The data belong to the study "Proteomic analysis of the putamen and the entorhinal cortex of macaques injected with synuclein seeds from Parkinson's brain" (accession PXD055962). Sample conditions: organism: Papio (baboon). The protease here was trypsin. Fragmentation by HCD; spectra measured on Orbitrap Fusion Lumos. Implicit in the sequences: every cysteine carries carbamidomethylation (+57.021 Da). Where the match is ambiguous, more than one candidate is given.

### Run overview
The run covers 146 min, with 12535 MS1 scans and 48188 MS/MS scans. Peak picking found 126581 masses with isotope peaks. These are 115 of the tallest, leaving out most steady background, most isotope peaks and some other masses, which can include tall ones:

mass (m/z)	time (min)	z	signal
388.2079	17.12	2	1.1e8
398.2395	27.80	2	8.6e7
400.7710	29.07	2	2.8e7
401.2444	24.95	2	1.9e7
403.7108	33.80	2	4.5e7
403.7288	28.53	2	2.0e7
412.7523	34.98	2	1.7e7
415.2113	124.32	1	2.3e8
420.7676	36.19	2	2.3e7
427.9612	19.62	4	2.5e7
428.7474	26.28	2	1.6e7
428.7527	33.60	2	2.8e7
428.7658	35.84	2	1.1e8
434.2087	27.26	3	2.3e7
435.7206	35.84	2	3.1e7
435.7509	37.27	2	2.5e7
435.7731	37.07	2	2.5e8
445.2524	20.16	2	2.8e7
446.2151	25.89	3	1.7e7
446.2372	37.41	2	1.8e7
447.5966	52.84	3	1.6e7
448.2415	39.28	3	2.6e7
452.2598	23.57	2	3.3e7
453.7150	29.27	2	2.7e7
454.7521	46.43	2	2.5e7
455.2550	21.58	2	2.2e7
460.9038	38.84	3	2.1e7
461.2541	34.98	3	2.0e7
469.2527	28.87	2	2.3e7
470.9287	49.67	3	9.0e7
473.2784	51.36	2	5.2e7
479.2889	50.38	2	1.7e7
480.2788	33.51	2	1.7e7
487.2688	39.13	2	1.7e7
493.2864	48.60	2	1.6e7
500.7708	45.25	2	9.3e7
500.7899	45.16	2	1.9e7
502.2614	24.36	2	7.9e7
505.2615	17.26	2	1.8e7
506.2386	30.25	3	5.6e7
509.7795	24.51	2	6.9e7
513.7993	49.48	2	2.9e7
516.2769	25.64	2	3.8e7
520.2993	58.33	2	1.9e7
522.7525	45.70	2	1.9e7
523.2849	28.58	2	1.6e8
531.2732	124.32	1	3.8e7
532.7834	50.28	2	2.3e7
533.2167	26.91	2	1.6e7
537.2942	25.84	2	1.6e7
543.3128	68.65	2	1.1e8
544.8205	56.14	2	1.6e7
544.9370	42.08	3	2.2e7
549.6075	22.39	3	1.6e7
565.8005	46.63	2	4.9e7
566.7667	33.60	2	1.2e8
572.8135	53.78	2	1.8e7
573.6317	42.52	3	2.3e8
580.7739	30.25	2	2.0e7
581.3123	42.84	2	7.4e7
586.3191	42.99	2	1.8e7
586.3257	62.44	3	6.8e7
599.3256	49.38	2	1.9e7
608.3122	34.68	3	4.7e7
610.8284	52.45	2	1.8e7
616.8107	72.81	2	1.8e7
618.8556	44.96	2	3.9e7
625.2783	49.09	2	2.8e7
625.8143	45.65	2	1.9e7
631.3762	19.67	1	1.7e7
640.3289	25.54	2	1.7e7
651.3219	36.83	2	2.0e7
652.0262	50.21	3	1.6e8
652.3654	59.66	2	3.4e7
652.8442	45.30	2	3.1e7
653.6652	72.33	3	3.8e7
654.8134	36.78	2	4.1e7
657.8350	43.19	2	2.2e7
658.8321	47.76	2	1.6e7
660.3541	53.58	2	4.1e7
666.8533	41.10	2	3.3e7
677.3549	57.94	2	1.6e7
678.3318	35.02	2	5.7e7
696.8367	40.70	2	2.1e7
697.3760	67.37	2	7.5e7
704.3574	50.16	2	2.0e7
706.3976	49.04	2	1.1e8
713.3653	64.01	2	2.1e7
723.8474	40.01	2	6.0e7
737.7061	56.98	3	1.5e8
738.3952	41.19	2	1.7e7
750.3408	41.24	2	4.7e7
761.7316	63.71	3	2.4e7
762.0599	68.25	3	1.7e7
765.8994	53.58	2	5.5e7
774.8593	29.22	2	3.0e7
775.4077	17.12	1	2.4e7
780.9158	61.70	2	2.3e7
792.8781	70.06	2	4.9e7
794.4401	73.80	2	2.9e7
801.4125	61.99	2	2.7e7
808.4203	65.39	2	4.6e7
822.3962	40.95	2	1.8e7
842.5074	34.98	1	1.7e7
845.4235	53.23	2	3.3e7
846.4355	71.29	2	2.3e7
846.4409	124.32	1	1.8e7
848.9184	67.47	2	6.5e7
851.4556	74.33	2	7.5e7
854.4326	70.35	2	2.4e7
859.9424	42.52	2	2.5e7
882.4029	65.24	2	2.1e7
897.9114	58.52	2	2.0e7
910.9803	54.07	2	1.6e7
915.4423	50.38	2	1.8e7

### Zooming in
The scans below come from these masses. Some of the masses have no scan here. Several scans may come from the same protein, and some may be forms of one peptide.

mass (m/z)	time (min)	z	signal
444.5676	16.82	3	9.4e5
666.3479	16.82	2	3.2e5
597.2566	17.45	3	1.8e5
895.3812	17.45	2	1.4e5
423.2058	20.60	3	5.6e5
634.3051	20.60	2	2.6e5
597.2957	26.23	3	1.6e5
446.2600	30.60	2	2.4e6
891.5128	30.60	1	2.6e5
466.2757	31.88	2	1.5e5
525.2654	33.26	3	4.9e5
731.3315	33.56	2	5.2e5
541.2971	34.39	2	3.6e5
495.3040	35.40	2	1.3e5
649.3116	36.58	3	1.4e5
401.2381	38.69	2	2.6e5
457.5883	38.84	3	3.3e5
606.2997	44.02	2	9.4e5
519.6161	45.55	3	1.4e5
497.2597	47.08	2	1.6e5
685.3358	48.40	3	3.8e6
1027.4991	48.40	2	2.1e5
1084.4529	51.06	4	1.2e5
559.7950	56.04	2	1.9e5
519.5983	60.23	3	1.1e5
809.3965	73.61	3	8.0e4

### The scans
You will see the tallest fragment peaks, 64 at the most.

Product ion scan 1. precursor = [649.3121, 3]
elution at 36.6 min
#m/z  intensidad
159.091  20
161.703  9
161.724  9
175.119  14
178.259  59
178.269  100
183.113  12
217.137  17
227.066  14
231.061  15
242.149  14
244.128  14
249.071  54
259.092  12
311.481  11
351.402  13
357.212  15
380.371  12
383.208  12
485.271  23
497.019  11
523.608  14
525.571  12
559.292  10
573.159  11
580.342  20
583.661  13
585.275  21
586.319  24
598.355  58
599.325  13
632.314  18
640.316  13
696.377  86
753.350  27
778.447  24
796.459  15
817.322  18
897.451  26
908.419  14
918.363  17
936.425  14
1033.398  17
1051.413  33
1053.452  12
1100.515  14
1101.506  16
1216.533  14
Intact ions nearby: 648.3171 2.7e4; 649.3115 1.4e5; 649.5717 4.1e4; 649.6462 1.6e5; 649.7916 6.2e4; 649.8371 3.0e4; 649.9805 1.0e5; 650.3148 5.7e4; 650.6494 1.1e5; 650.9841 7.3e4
Likeliest peptide: IQDKLPTVTAKEDEEDD [probable, 90%]
From: A-type potassium channel modulatory protein DPP6 (DPP6, A0A2I3LJ98, Papio anubis)
Fragment ions: 249.071 y2, 1051.413 y9, 242.149 b2, 485.271 b4, 598.355 b5, 796.459 b7, 231.061 y2-H2O, 1033.398 y9-H2O, 580.342 b5-H2O, 778.447 b7-H2O, 357.212 int(DKL)

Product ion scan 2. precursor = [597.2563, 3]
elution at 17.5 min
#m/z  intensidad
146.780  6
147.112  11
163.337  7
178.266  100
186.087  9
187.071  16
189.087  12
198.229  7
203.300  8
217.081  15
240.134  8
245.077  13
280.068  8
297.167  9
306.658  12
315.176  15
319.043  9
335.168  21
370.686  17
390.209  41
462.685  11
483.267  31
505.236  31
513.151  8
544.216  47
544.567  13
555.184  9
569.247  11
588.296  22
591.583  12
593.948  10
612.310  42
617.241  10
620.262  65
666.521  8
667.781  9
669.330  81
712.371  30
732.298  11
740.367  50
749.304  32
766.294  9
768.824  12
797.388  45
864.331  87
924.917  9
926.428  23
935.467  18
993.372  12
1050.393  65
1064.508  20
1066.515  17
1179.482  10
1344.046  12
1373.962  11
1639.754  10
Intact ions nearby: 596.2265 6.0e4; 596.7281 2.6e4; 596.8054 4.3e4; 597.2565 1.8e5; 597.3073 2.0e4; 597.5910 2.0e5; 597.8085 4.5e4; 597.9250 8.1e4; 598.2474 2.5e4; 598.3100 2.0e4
Likeliest peptide: RASPAEGAGEDEDDGASR [confident, 99%]
From: Solute carrier family 8 member A2 (SLC8A2, A0A0A0MXD4, Papio anubis)
Fragment ions: 390.209 y4, 505.236 y5, 620.262 y6, 749.304 y7, 864.331 y8, 993.372 y9, 1050.393 y10, 315.176 b3, 483.267 b5, 612.310 b6, 306.658 b6 2+, 669.330 b7, 335.168 b7 2+, 740.367 b8, 370.686 b8 2+, 797.388 b9, 926.428 b10, 297.167 b3-H2O, 712.371 a8, 591.583 precursor-NH3 3+, 186.087 int(GAG), 187.071 int(EG), 217.081 int(ED-CO), 245.077 int(ED)

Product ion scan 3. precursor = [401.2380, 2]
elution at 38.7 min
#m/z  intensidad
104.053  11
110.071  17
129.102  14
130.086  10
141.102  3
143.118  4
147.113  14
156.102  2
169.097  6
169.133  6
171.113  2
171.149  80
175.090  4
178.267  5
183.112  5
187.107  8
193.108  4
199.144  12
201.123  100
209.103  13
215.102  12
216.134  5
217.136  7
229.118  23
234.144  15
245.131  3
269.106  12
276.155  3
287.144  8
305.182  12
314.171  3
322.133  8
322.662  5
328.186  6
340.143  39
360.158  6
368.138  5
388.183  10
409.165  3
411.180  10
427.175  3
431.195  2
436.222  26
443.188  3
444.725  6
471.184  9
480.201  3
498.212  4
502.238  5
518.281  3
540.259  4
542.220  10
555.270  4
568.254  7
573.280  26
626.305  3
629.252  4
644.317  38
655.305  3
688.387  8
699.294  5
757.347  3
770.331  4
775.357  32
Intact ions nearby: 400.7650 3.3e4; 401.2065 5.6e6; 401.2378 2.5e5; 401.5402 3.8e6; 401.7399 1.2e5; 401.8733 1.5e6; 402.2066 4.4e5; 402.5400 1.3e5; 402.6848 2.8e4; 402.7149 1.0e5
Likeliest peptide: LGLLEEK [likely, 80%]
From: A-type potassium channel modulatory protein DPP6 (DPP6, A0A2I3LJ98, Papio anubis), if the peptide is right
Fragment ions: 147.113 y1, 276.155 y2, 518.281 y4, 688.387 y6, 171.113 b2, 129.102 y1-H2O, 130.086 y1-NH3, 143.118 a2
Probable co-eluting peptide: VVDLMAHMASK [z=3] - 199.144 b2, 234.144 y2, 305.182 y3, 314.171 b3, 436.222 y4, 573.280 y5, 644.317 y6, 775.357 y7

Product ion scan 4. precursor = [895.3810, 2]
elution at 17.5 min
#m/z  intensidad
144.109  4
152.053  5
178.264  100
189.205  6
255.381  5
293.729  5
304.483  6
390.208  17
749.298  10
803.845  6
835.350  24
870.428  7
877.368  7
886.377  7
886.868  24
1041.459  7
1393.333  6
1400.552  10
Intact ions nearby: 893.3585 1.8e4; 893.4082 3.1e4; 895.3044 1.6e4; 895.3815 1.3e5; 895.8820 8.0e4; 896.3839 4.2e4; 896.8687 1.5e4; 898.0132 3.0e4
Likeliest peptide: RASPAEGAGEDEDDGASR [possible, 60%]
From: Solute carrier family 8 member A2 (SLC8A2, A0A0A0MXD4, Papio anubis), if the peptide is right
Fragment ions: 390.208 y4, 749.298 y7, 1041.459 b11, 1400.552 b14, 886.377 precursor-H2O 2+, 886.868 precursor-NH3 2+

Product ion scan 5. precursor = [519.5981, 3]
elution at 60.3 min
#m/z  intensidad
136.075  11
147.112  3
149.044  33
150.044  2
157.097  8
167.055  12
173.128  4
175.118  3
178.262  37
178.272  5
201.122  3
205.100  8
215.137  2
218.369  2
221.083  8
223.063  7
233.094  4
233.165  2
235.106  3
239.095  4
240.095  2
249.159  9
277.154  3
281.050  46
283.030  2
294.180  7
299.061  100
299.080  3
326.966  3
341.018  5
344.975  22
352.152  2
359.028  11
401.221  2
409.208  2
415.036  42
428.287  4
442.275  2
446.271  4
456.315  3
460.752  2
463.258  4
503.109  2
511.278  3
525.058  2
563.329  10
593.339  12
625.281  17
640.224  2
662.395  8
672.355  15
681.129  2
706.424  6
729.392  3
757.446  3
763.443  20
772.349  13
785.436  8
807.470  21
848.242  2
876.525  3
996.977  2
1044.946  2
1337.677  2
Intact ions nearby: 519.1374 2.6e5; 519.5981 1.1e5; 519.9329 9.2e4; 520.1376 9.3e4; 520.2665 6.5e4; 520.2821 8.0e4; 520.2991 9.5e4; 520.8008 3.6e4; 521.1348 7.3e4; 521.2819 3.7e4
Likeliest peptide: KVTVEDLFSEDFK [probable, 90%]
From: A-type potassium channel modulatory protein DPP6 (DPP6, A0A2I3LJ98, Papio anubis)
Fragment ions: 147.112 y1, 294.180 y2, 409.208 y3, 625.281 y5, 772.349 y6, 428.287 b4, 672.355 b6, 785.436 b7, 277.154 y2-NH3, 757.446 a7
Probable co-eluting peptide: TMTLFSALR [z=2] - 175.118 y1, 233.094 b2, 446.271 y4, 593.339 y5, 706.424 y6, 807.470 y7

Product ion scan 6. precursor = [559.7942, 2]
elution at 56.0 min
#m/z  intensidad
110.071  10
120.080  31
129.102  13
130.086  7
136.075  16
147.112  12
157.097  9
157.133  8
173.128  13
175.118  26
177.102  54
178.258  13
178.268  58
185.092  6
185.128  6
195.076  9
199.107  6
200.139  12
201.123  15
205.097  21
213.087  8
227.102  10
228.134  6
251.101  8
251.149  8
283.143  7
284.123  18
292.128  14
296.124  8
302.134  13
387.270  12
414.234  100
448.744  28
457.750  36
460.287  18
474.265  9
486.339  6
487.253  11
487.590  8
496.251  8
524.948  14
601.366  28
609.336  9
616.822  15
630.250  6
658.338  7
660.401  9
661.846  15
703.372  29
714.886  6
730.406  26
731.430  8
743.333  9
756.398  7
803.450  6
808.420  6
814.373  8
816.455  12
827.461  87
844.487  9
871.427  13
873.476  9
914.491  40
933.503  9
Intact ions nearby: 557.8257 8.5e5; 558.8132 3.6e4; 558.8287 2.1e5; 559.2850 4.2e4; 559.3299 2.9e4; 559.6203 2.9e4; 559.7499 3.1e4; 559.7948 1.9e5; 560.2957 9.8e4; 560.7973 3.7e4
Likeliest peptide: GFSPEDVLVR [confident, 99%]
From: Ig-like domain-containing protein (A0A8I5R662, Papio anubis)
Fragment ions: 175.118 y1, 387.270 y3, 486.339 y4, 601.366 y5, 730.406 y6, 827.461 y7, 414.234 y7 2+, 914.491 y8, 457.750 y8 2+, 205.097 b2, 292.128 b3, 448.744 y8-H2O 2+, 177.102 a2, 157.097 int(SP-CO), 185.092 int(SP), 199.107 int(PE-CO), 227.102 int(PE), 120.080 immonium F
Probable co-eluting peptide: SCDFLSSFR [z=2] - 496.251 y4, 609.336 y5, 756.398 y6, 871.427 y7

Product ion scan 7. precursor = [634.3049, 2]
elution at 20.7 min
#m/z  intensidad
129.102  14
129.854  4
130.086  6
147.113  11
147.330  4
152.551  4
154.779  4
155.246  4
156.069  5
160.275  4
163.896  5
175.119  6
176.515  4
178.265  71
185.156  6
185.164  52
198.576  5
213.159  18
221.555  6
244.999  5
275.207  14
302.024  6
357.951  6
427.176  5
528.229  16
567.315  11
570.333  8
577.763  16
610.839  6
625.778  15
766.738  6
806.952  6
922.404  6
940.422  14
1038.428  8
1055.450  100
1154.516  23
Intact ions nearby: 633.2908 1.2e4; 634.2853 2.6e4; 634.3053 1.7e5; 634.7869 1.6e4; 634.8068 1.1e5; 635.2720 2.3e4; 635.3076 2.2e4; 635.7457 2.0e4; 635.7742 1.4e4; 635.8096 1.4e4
Likeliest peptide: IVDDEEYEKK [confident, 99%]
From: Solute carrier family 8 member A2 (SLC8A2, A0A0A0MXD4, Papio anubis)
Fragment ions: 147.113 y1, 275.207 y2, 567.315 y4, 940.422 y7, 1055.450 y8, 528.229 y8 2+, 1154.516 y9, 577.763 y9 2+, 213.159 b2, 129.102 y1-H2O, 130.086 y1-NH3, 1038.428 y8-NH3, 185.164 a2

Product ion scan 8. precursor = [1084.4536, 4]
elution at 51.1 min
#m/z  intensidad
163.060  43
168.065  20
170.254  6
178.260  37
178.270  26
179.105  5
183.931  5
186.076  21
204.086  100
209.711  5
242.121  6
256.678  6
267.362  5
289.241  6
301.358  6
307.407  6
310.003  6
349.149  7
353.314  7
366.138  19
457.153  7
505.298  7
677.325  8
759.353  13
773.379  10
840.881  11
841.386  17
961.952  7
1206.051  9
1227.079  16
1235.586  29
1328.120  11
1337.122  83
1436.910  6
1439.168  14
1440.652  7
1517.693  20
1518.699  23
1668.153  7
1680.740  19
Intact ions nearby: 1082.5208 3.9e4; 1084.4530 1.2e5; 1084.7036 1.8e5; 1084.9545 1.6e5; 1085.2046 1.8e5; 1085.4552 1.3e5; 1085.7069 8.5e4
Likeliest peptide: AN[+1864.6342]YSLQIYPDESHYFHSASLK [probable, 90%]
From: A-type potassium channel modulatory protein DPP6 (DPP6, A0A2I3LJ98, Papio anubis)
Fragment ions: 505.298 y5, 1517.693 y13, 759.353 y13 2+, 1680.740 y14, 840.881 y14 2+, 349.149 b3, 677.325 b6, 1518.699 b13, 841.386 b14 2+, 773.379 b7-NH3, 168.065 HexNAc-2H2O, 186.076 HexNAc-H2O, 204.086 HexNAc, 366.138 HexHexNAc, 1235.586 Y0 2+, 1337.122 Y1 2+

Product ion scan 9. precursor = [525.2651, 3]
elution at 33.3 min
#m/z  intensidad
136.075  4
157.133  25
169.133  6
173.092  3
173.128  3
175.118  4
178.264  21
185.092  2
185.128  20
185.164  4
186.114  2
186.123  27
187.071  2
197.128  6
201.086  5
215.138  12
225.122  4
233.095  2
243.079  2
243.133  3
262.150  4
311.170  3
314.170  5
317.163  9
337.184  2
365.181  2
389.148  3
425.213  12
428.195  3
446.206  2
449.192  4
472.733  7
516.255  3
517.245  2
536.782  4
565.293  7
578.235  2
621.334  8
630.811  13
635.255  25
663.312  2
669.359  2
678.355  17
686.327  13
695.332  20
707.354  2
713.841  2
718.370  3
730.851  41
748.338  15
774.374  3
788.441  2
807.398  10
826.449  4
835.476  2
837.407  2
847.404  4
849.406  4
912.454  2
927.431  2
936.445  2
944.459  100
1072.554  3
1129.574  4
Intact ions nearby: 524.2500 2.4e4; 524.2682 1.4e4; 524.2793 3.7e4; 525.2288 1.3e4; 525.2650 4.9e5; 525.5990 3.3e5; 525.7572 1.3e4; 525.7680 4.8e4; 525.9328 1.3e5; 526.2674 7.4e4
Likeliest peptide: IAEMGKPVLGENCR [confident, 99%]
From: Solute carrier family 8 member A2 (SLC8A2, A0A0A0MXD4, Papio anubis)
Fragment ions: 175.118 y1, 449.192 y3, 578.235 y4, 635.255 y5, 748.338 y6, 847.404 y7, 944.459 y8, 472.733 y8 2+, 1072.554 y9, 536.782 y9 2+, 1129.574 y10, 565.293 y10 2+, 630.811 y11 2+, 695.332 y12 2+, 730.851 y13 2+, 185.128 b2, 314.170 b3, 826.449 b8, 927.431 y8-NH3, 686.327 y12-H2O 2+, 157.133 a2, 169.133 int(PV-CO), 173.092 int(AE-CO), 186.123 int(GK), 187.071 int(GE), 197.128 int(PV), 201.086 int(AE), 317.163 int(MGK), 389.148 int(AEMG), 446.206 int(EMGK)

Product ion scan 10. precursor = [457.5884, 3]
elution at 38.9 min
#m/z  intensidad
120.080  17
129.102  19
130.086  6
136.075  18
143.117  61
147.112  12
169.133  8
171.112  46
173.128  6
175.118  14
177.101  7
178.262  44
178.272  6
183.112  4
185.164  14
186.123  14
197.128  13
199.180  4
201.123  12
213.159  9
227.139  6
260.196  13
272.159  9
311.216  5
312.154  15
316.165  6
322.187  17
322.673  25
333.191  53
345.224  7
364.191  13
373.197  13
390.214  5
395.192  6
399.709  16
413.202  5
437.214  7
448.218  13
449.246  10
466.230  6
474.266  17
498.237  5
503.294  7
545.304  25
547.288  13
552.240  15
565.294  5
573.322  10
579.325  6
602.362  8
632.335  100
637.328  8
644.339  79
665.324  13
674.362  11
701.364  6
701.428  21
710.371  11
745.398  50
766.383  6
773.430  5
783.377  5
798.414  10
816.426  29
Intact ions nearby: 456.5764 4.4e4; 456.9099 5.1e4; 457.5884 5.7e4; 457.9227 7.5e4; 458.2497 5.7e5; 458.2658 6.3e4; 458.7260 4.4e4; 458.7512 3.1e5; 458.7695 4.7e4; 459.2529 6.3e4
Likeliest peptide: VAAAAGLAVEREGR with an M+1 precursor [unlikely, 15%]; alternatively LQELEGQIAELK [unlikely, 10%]
From: Synaptotagmin-7 (SYT7, A0A096MPA7, Papio anubis), if the peptide is right
Fragment ions (first sequence): 175.118 y1, 745.398 y6, 373.197 y6 2+, 816.426 y7, 171.112 b2, 364.191 y6-H2O 2+, 798.414 y7-H2O, 399.709 y7-H2O 2+, 143.117 a2

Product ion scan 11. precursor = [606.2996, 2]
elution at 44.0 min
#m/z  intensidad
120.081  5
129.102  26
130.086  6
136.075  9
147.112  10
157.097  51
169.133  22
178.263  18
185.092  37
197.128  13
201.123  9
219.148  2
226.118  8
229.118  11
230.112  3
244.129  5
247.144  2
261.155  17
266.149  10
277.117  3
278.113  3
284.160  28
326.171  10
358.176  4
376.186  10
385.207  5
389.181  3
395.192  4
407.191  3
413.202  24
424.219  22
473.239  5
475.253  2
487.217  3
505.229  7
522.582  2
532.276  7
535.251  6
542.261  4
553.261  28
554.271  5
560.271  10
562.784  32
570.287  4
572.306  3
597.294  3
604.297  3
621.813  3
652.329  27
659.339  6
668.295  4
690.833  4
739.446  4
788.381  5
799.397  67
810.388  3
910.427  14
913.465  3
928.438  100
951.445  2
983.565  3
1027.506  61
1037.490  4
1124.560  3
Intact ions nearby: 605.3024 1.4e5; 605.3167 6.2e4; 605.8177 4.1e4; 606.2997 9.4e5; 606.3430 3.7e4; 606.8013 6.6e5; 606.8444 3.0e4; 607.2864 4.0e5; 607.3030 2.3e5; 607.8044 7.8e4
Likeliest peptide: SPVEFVEYNK [confident, 99%]
From: 1-phosphatidylinositol 4,5-bisphosphate phosphodiesterase (PLCB1, A0A096NVH5, Papio anubis)
Fragment ions: 147.112 y1, 261.155 y2, 424.219 y3, 553.261 y4, 652.329 y5, 799.397 y6, 928.438 y7, 1027.506 y8, 1124.560 y9, 562.784 y9 2+, 185.092 b2, 284.160 b3, 413.202 b4, 560.271 b5, 659.339 b6, 788.381 b7, 951.445 b8, 129.102 y1-H2O, 130.086 y1-NH3, 244.129 y2-NH3, 407.191 y3-NH3, 535.251 y4-H2O, 910.427 y7-H2O, 554.271 y9-NH3 2+, 266.149 b3-H2O, 395.192 b4-H2O, 542.261 b5-H2O, 157.097 a2, 385.207 a4, 532.276 a5, 597.294 precursor-H2O 2+, 169.133 int(PV-CO), 197.128 int(PV), 201.123 int(VE-CO), 219.148 int(FV-CO), 229.118 int(VE), 247.144 int(FV), 277.117 int(EF), 278.113 int(YN), 326.171 int(PVE), 358.176 int(VEF-H2O), 376.186 int(VEF), 473.239 int(PVEF), 475.253 int(VEFV), 505.229 int(EFVE), 572.306 int(PVEFV), 120.081 immonium F, 136.075 immonium Y

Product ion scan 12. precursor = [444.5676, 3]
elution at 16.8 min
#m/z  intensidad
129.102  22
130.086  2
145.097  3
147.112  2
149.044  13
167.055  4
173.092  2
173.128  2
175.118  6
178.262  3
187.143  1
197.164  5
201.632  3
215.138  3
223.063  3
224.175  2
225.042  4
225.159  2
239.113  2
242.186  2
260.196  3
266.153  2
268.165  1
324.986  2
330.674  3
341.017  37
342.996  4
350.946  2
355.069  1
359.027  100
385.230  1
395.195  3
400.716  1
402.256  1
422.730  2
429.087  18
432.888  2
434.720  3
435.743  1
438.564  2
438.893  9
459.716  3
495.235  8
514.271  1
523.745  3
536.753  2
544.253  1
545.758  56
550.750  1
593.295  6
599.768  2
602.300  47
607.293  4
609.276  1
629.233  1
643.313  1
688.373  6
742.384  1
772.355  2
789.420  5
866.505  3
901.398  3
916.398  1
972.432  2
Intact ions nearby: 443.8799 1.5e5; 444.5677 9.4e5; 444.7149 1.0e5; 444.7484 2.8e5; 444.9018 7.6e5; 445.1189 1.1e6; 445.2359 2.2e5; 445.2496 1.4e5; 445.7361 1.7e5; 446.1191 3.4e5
Likeliest peptide: KLTAEEEEARR [confident, 99%]
From: Solute carrier family 8 member A2 (SLC8A2, A0A0A0MXD4, Papio anubis)
Fragment ions: 175.118 y1, 402.256 y3, 201.632 y3 2+, 266.153 y4 2+, 330.674 y5 2+, 395.195 y6 2+, 459.716 y7 2+, 495.235 y8 2+, 545.758 y9 2+, 602.300 y10 2+, 242.186 b2, 385.230 y3-NH3, 514.271 y4-NH3, 643.313 y5-NH3, 772.355 y6-NH3, 901.398 y7-NH3, 972.432 y8-NH3, 536.753 y9-H2O 2+, 593.295 y10-H2O 2+, 224.175 b2-H2O, 225.159 b2-NH3, 438.564 precursor-H2O 3+, 438.893 precursor-NH3 3+

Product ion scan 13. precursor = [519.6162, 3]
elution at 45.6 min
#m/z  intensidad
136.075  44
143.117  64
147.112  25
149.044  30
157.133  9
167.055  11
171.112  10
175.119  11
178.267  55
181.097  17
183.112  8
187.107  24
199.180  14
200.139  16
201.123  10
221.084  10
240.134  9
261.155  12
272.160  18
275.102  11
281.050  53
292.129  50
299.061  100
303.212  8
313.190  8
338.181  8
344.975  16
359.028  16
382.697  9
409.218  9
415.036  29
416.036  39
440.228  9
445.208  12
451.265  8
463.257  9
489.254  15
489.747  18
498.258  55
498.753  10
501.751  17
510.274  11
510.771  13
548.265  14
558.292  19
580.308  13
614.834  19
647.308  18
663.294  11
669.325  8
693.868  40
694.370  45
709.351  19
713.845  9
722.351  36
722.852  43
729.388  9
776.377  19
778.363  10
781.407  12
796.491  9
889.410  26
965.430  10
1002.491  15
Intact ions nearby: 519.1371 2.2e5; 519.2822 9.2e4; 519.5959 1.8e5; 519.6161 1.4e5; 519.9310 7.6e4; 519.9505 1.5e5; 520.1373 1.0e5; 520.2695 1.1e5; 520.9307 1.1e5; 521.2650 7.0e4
Likeliest peptide: GISALLLNQGDGDRK [confident, 99%]
From: Solute carrier family 8 member A2 (SLC8A2, A0A0A0MXD4, Papio anubis)
Fragment ions: 147.112 y1, 303.212 y2, 647.308 y6, 889.410 y8, 445.208 y8 2+, 1002.491 y9, 501.751 y9 2+, 558.292 y10 2+, 614.834 y11 2+, 693.868 y13 2+, 171.112 b2, 240.134 b3-H2O, 143.117 a2, 272.160 int(ISA), 694.370 y13 2+ isotope

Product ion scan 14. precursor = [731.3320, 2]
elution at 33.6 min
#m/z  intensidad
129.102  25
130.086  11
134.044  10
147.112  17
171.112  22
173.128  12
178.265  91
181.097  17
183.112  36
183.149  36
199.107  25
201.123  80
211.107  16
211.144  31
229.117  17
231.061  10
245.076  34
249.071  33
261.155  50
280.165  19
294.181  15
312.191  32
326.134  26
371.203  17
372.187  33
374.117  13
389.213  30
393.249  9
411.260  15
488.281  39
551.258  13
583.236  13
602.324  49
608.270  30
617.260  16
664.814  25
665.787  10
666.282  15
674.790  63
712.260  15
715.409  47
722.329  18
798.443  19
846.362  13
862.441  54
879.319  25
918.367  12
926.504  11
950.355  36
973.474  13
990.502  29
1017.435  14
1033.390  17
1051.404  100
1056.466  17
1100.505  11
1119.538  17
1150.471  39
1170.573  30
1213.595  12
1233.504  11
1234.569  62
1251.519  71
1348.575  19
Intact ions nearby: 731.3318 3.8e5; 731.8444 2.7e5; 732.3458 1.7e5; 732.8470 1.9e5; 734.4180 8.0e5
Against scan 1, this peptide measures about 484.27 Da lighter. Recurring here: that scan's y2 and y9. Shifted by that mass: that scan's b7 to 312.191 (b3 here).
Likeliest peptide: LPTVTAKEDEEDD [confident, 99%]
From: A-type potassium channel modulatory protein DPP6 (DPP6, A0A2I3LJ98, Papio anubis)
Fragment ions: 134.044 y1, 249.071 y2, 879.319 y7, 950.355 y8, 1051.404 y9, 1150.471 y10, 1251.519 y11, 1348.575 y12, 674.790 y12 2+, 211.144 b2, 312.191 b3, 411.260 b4, 1213.595 b11, 664.814 b12 2+, 231.061 y2-H2O, 1033.390 y9-H2O, 1233.504 y11-H2O, 617.260 y11-H2O 2+, 665.787 y12-H2O 2+, 666.282 y12-NH3 2+, 294.181 b3-H2O, 393.249 b4-H2O, 183.149 a2, 722.329 precursor-H2O 2+, 374.117 int(EDE)
Probable co-eluting peptide: EVDEQM[+15.9949]LNVQNK [z=2] - 147.112 y1, 229.117 b2, 261.155 y2, 389.213 y3, 488.281 y4, 602.324 y5, 715.409 y6, 862.441 y7, 990.502 y8, 1119.538 y9, 1234.569 y10

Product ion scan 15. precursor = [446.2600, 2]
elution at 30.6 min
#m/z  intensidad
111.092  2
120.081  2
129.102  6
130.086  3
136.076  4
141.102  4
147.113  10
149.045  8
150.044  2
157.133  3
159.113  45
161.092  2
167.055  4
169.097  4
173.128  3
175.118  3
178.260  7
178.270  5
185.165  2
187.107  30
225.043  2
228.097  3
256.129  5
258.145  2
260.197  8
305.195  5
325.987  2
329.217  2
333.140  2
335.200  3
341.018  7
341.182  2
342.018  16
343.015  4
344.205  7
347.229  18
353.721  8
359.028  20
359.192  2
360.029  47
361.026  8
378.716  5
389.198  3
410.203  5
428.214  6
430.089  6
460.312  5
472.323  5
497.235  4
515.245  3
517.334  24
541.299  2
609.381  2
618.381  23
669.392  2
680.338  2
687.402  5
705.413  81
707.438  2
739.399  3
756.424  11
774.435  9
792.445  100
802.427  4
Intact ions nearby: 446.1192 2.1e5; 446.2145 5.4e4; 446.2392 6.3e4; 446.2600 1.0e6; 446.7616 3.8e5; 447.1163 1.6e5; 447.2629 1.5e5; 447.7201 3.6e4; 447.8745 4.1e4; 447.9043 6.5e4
Likeliest peptide: VSSTGLSLK [confident, 99%]
From: Vimentin (INA, A0A096P6G7, Papio anubis)
Fragment ions: 147.113 y1, 260.197 y2, 347.229 y3, 460.312 y4, 517.334 y5, 618.381 y6, 705.413 y7, 792.445 y8, 187.107 b2, 129.102 y1-H2O, 130.086 y1-NH3, 329.217 y3-H2O, 687.402 y7-H2O, 344.205 y7-H2O 2+, 774.435 y8-H2O, 169.097 b2-H2O, 256.129 b3-H2O, 159.113 a2, 258.145 int(GLS), 333.140 int(SSTG), 359.192 int(STGL)

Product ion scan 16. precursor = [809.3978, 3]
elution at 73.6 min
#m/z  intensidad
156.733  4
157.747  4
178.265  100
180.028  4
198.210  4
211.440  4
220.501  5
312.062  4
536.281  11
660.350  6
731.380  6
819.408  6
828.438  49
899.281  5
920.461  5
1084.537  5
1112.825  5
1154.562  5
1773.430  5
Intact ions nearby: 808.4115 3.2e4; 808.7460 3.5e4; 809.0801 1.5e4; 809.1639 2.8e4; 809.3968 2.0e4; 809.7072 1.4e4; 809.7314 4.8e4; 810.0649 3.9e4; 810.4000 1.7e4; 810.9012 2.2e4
Likeliest peptide: HLGDIPWTYAEDTVPALTPCR[+14.0157] [unlikely, 35%]
From: Cytochrome b-c1 complex subunit 1, mitochondrial (UQCRC1, A0A096MPR9, Papio anubis), if the peptide is right
Fragment ions: 660.350 y5, 731.380 y6, 828.438 y7, 536.281 b5, 819.408 b7, 920.461 b8, 1154.562 b10

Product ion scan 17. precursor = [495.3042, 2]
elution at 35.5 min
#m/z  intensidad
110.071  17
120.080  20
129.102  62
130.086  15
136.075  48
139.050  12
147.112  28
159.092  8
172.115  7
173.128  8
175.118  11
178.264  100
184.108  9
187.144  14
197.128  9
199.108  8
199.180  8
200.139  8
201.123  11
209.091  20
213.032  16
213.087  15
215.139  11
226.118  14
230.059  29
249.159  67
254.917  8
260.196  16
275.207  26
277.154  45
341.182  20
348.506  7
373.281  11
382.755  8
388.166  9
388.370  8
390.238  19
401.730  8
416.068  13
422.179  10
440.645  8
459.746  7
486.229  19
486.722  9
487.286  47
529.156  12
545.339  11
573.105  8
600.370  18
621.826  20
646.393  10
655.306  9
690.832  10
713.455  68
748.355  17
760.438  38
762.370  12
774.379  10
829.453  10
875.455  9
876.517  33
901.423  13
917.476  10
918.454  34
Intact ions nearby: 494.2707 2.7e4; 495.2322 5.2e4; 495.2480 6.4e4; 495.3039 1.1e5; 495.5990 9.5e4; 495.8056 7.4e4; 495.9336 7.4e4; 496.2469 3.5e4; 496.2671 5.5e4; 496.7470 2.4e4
Likeliest peptide: IYLLPDKK [confident, 99%]
From: Synaptotagmin-7 (SYT7, A0A096MPA7, Papio anubis)
Fragment ions: 147.112 y1, 275.207 y2, 487.286 y4, 713.455 y6, 876.517 y7, 277.154 b2, 390.238 b3, 600.370 b5, 129.102 y1-H2O, 130.086 y1-NH3, 249.159 a2, 341.182 int(PDK), 136.075 immonium Y

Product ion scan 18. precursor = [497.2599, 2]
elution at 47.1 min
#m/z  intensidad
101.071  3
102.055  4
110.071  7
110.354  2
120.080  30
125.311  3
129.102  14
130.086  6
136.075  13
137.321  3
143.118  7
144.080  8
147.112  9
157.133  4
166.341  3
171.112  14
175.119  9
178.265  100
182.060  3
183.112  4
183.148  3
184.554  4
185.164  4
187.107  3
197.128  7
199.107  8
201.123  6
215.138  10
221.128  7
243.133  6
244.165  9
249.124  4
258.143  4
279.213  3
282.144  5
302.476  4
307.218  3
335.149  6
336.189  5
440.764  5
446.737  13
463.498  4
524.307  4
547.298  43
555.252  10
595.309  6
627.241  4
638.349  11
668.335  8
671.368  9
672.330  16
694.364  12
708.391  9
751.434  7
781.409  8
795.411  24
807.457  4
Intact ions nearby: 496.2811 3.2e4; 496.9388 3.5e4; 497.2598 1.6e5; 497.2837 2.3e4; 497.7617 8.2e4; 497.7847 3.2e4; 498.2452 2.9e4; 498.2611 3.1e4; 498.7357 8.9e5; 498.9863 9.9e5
Likeliest peptide: TPTFPQFR [confident, 99%]
From: WD repeat-containing protein 13 (WDR13, A0A096MSK4, Papio anubis)
Fragment ions: 175.119 y1, 547.298 y4, 694.364 y5, 795.411 y6, 446.737 y7 2+, 199.107 b2, 672.330 b6, 282.144 b3-H2O, 171.112 a2, 101.071 immonium Q, 120.080 immonium F

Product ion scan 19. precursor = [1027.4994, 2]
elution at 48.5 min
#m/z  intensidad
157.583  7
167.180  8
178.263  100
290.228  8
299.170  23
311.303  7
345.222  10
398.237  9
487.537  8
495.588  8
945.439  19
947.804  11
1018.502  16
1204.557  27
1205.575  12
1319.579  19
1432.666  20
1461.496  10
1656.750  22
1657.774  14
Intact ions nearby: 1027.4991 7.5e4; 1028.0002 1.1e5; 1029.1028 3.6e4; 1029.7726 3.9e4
Likeliest peptide: NALVSHLDGTTPVCEDIGR [probable, 90%]
From: Cytochrome b-c1 complex subunit 1, mitochondrial (UQCRC1, A0A096MPR9, Papio anubis)
Fragment ions: 345.222 y3, 945.439 y8, 1204.557 y11, 1319.579 y12, 1432.666 y13, 1656.750 y15, 299.170 b3, 398.237 b4

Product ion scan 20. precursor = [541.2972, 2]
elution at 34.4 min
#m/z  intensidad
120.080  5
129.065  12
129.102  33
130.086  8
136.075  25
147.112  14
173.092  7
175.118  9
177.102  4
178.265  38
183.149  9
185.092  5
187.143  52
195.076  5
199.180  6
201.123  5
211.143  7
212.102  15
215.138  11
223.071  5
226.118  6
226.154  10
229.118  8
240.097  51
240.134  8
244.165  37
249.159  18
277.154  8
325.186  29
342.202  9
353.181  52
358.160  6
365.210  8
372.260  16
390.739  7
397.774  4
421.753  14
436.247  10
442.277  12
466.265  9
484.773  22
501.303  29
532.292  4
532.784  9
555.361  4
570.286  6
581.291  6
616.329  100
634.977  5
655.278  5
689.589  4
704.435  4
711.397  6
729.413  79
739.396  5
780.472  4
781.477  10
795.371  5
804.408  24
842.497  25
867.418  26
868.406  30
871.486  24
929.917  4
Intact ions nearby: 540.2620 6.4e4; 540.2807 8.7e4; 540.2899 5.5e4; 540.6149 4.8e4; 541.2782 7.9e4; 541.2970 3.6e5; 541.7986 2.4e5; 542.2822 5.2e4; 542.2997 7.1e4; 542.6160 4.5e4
Likeliest peptide: [-17.0265]-QQILDEKPK [confident, 99%]
From: 1-phosphatidylinositol 4,5-bisphosphate phosphodiesterase (PLCB1, A0A096NVH5, Papio anubis)
Fragment ions: 147.112 y1, 244.165 y2, 372.260 y3, 501.303 y4, 616.329 y5, 729.413 y6, 365.210 y6 2+, 842.497 y7, 421.753 y7 2+, 240.097 b2, 353.181 b3, 466.265 b4, 581.291 b5, 129.102 y1-H2O, 130.086 y1-NH3, 226.154 y2-H2O, 711.397 y6-H2O, 223.071 b2-NH3, 212.102 a2, 325.186 a3, 532.292 precursor-H2O 2+, 532.784 precursor-NH3 2+, 201.123 int(LD-CO), 229.118 int(LD), 342.202 int(ILD), 358.160 int(LDE)

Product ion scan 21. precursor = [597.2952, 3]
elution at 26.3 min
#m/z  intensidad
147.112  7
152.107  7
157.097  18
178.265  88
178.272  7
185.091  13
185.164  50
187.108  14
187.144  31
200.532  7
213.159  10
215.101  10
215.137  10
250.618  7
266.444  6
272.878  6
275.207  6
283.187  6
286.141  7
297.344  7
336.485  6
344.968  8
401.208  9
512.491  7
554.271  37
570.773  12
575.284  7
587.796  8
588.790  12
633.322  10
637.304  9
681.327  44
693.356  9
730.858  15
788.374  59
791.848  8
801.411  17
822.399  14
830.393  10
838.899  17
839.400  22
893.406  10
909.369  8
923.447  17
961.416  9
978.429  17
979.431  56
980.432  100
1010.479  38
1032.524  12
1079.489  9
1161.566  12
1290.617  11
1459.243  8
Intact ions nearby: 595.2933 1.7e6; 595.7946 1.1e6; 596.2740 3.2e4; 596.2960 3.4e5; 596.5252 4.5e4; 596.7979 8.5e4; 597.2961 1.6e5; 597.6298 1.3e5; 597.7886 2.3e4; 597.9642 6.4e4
Likeliest peptide: LTDVAEECQNNQLKK [confident, 99%]
From: 1-phosphatidylinositol 4,5-bisphosphate phosphodiesterase (PLCB1, A0A096NVH5, Papio anubis)
Fragment ions: 147.112 y1, 275.207 y2, 1032.524 y8, 1161.566 y9, 1290.617 y10, 681.327 y11 2+, 730.858 y12 2+, 788.374 y13 2+, 838.899 y14 2+, 215.137 b2, 822.399 b14 2+, 637.304 y10-NH3 2+, 830.393 y14-NH3 2+, 187.144 a2, 286.141 int(DVA), 839.400 y14 2+ isotope

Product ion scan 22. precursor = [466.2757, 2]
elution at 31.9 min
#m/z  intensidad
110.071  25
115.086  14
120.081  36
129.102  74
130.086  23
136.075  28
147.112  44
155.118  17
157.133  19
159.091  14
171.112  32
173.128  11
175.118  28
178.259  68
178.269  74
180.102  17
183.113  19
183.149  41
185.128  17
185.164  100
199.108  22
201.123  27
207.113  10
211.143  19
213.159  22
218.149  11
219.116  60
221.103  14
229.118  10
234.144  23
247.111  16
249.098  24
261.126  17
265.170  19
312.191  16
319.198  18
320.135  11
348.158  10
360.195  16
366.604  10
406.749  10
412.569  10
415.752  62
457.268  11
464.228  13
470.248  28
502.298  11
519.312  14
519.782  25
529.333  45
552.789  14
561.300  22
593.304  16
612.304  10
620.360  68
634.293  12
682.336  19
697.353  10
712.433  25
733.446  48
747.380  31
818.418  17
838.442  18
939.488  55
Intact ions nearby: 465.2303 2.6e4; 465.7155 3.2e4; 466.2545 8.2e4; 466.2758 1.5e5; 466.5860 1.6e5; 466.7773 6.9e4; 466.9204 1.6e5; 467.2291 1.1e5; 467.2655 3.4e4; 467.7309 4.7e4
Likeliest peptide: TPLTATISK [confident, 99%]
From: Ig-like domain-containing protein (A0A8I5R662, Papio anubis)
Fragment ions: 147.112 y1, 234.144 y2, 519.312 y5, 620.360 y6, 733.446 y7, 415.752 y8 2+, 199.108 b2, 312.191 b3, 129.102 y1-H2O, 130.086 y1-NH3, 406.749 y8-H2O 2+, 171.112 a2, 457.268 precursor-H2O 2+

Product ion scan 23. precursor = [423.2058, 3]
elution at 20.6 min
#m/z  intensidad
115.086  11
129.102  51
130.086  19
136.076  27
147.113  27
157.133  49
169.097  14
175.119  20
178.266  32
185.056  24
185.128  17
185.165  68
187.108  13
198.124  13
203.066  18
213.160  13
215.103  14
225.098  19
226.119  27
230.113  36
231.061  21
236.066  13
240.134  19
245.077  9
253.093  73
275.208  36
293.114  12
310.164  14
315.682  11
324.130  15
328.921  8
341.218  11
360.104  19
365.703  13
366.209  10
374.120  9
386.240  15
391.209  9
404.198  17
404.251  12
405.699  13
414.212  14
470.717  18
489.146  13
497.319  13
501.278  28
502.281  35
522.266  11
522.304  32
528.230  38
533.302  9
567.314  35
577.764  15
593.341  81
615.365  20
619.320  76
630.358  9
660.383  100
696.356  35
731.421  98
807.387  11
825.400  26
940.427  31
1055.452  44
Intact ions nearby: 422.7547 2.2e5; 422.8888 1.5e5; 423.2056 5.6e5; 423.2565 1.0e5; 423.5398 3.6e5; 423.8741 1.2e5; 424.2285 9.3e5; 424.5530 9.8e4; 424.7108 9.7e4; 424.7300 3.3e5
Same neutral mass as scan 7, at another charge and at about the same time. The peaks in common include scan 7's b2, y1, y2, y4, y7, y8, y8 2+ and y9 2+.
Likeliest peptide: IVDDEEYEKK [confident, 99%]
From: Solute carrier family 8 member A2 (SLC8A2, A0A0A0MXD4, Papio anubis)
Fragment ions: 147.113 y1, 275.208 y2, 404.251 y3, 567.314 y4, 696.356 y5, 825.400 y6, 940.427 y7, 470.717 y7 2+, 1055.452 y8, 528.230 y8 2+, 577.764 y9 2+, 213.160 b2, 129.102 y1-H2O, 130.086 y1-NH3, 386.240 y3-H2O, 807.387 y6-H2O, 404.198 y6-H2O 2+, 185.165 a2, 360.104 int(DDE), 374.120 int(DEE), 489.146 int(DDEE), 136.076 immonium Y

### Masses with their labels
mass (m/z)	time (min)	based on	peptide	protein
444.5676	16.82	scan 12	KLTAEEEEARR	SLC8A2
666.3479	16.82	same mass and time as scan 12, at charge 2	KLTAEEEEARR	SLC8A2
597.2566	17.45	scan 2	RASPAEGAGEDEDDGASR	SLC8A2
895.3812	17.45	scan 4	RASPAEGAGEDEDDGASR (uncertain)	SLC8A2, if the peptide is right
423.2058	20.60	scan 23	IVDDEEYEKK	SLC8A2
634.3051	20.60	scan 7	IVDDEEYEKK	SLC8A2
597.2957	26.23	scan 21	LTDVAEECQNNQLKK	PLCB1
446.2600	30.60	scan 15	VSSTGLSLK	INA
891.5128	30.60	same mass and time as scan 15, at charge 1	VSSTGLSLK	INA
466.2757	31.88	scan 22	TPLTATISK	Ig-like domain-containing protein (A0A8I5R662)
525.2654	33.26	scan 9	IAEMGKPVLGENCR	SLC8A2
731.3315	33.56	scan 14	LPTVTAKEDEEDD	DPP6
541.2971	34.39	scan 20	[-17.0265]-QQILDEKPK	PLCB1
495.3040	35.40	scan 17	IYLLPDKK	SYT7
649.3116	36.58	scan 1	IQDKLPTVTAKEDEEDD	DPP6
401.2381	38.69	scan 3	LGLLEEK (uncertain)	DPP6, if the peptide is right
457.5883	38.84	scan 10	VAAAAGLAVEREGR with an M+1 precursor (only a guess)	SYT7, if the peptide is right
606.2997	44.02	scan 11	SPVEFVEYNK	PLCB1
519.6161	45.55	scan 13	GISALLLNQGDGDRK	SLC8A2
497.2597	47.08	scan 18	TPTFPQFR	WDR13
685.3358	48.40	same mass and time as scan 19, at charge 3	NALVSHLDGTTPVCEDIGR	UQCRC1
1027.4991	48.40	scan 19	NALVSHLDGTTPVCEDIGR	UQCRC1
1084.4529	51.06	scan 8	AN[+1864.6342]YSLQIYPDESHYFHSASLK	DPP6
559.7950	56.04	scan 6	GFSPEDVLVR	Ig-like domain-containing protein (A0A8I5R662)
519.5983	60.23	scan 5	KVTVEDLFSEDFK	DPP6
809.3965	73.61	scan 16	HLGDIPWTYAEDTVPALTPCR[+14.0157] (only a guess)	UQCRC1, if the peptide is right

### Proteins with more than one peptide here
- Scans 1, 5, 8 and 14: 4 peptides of A-type potassium channel modulatory protein DPP6 (DPP6, A0A2I3LJ98, Papio anubis). These scans cover residues 68-80, 750-770 and 787-803 of its 803 residues. Scan 3 may belong here too.
- Scans 2, 7, 9, 12, 13 and 23: 5 peptides of Solute carrier family 8 member A2 (SLC8A2, A0A0A0MXD4, Papio anubis). These scans cover residues 539-556, 756-765 and 781-819 of its 1082 residues. Scan 4 may belong here too.
- Scans 6 and 22: 2 peptides of Ig-like domain-containing protein (A0A8I5R662, Papio anubis). These scans cover residues 211-219 and 252-261 of its 402 residues.
- Scans 11, 20 and 21: 3 peptides of 1-phosphatidylinositol 4,5-bisphosphate phosphodiesterase (PLCB1, A0A096NVH5, Papio anubis). These scans cover residues 582-591, 1042-1056 and 1133-1141 of its 1216 residues.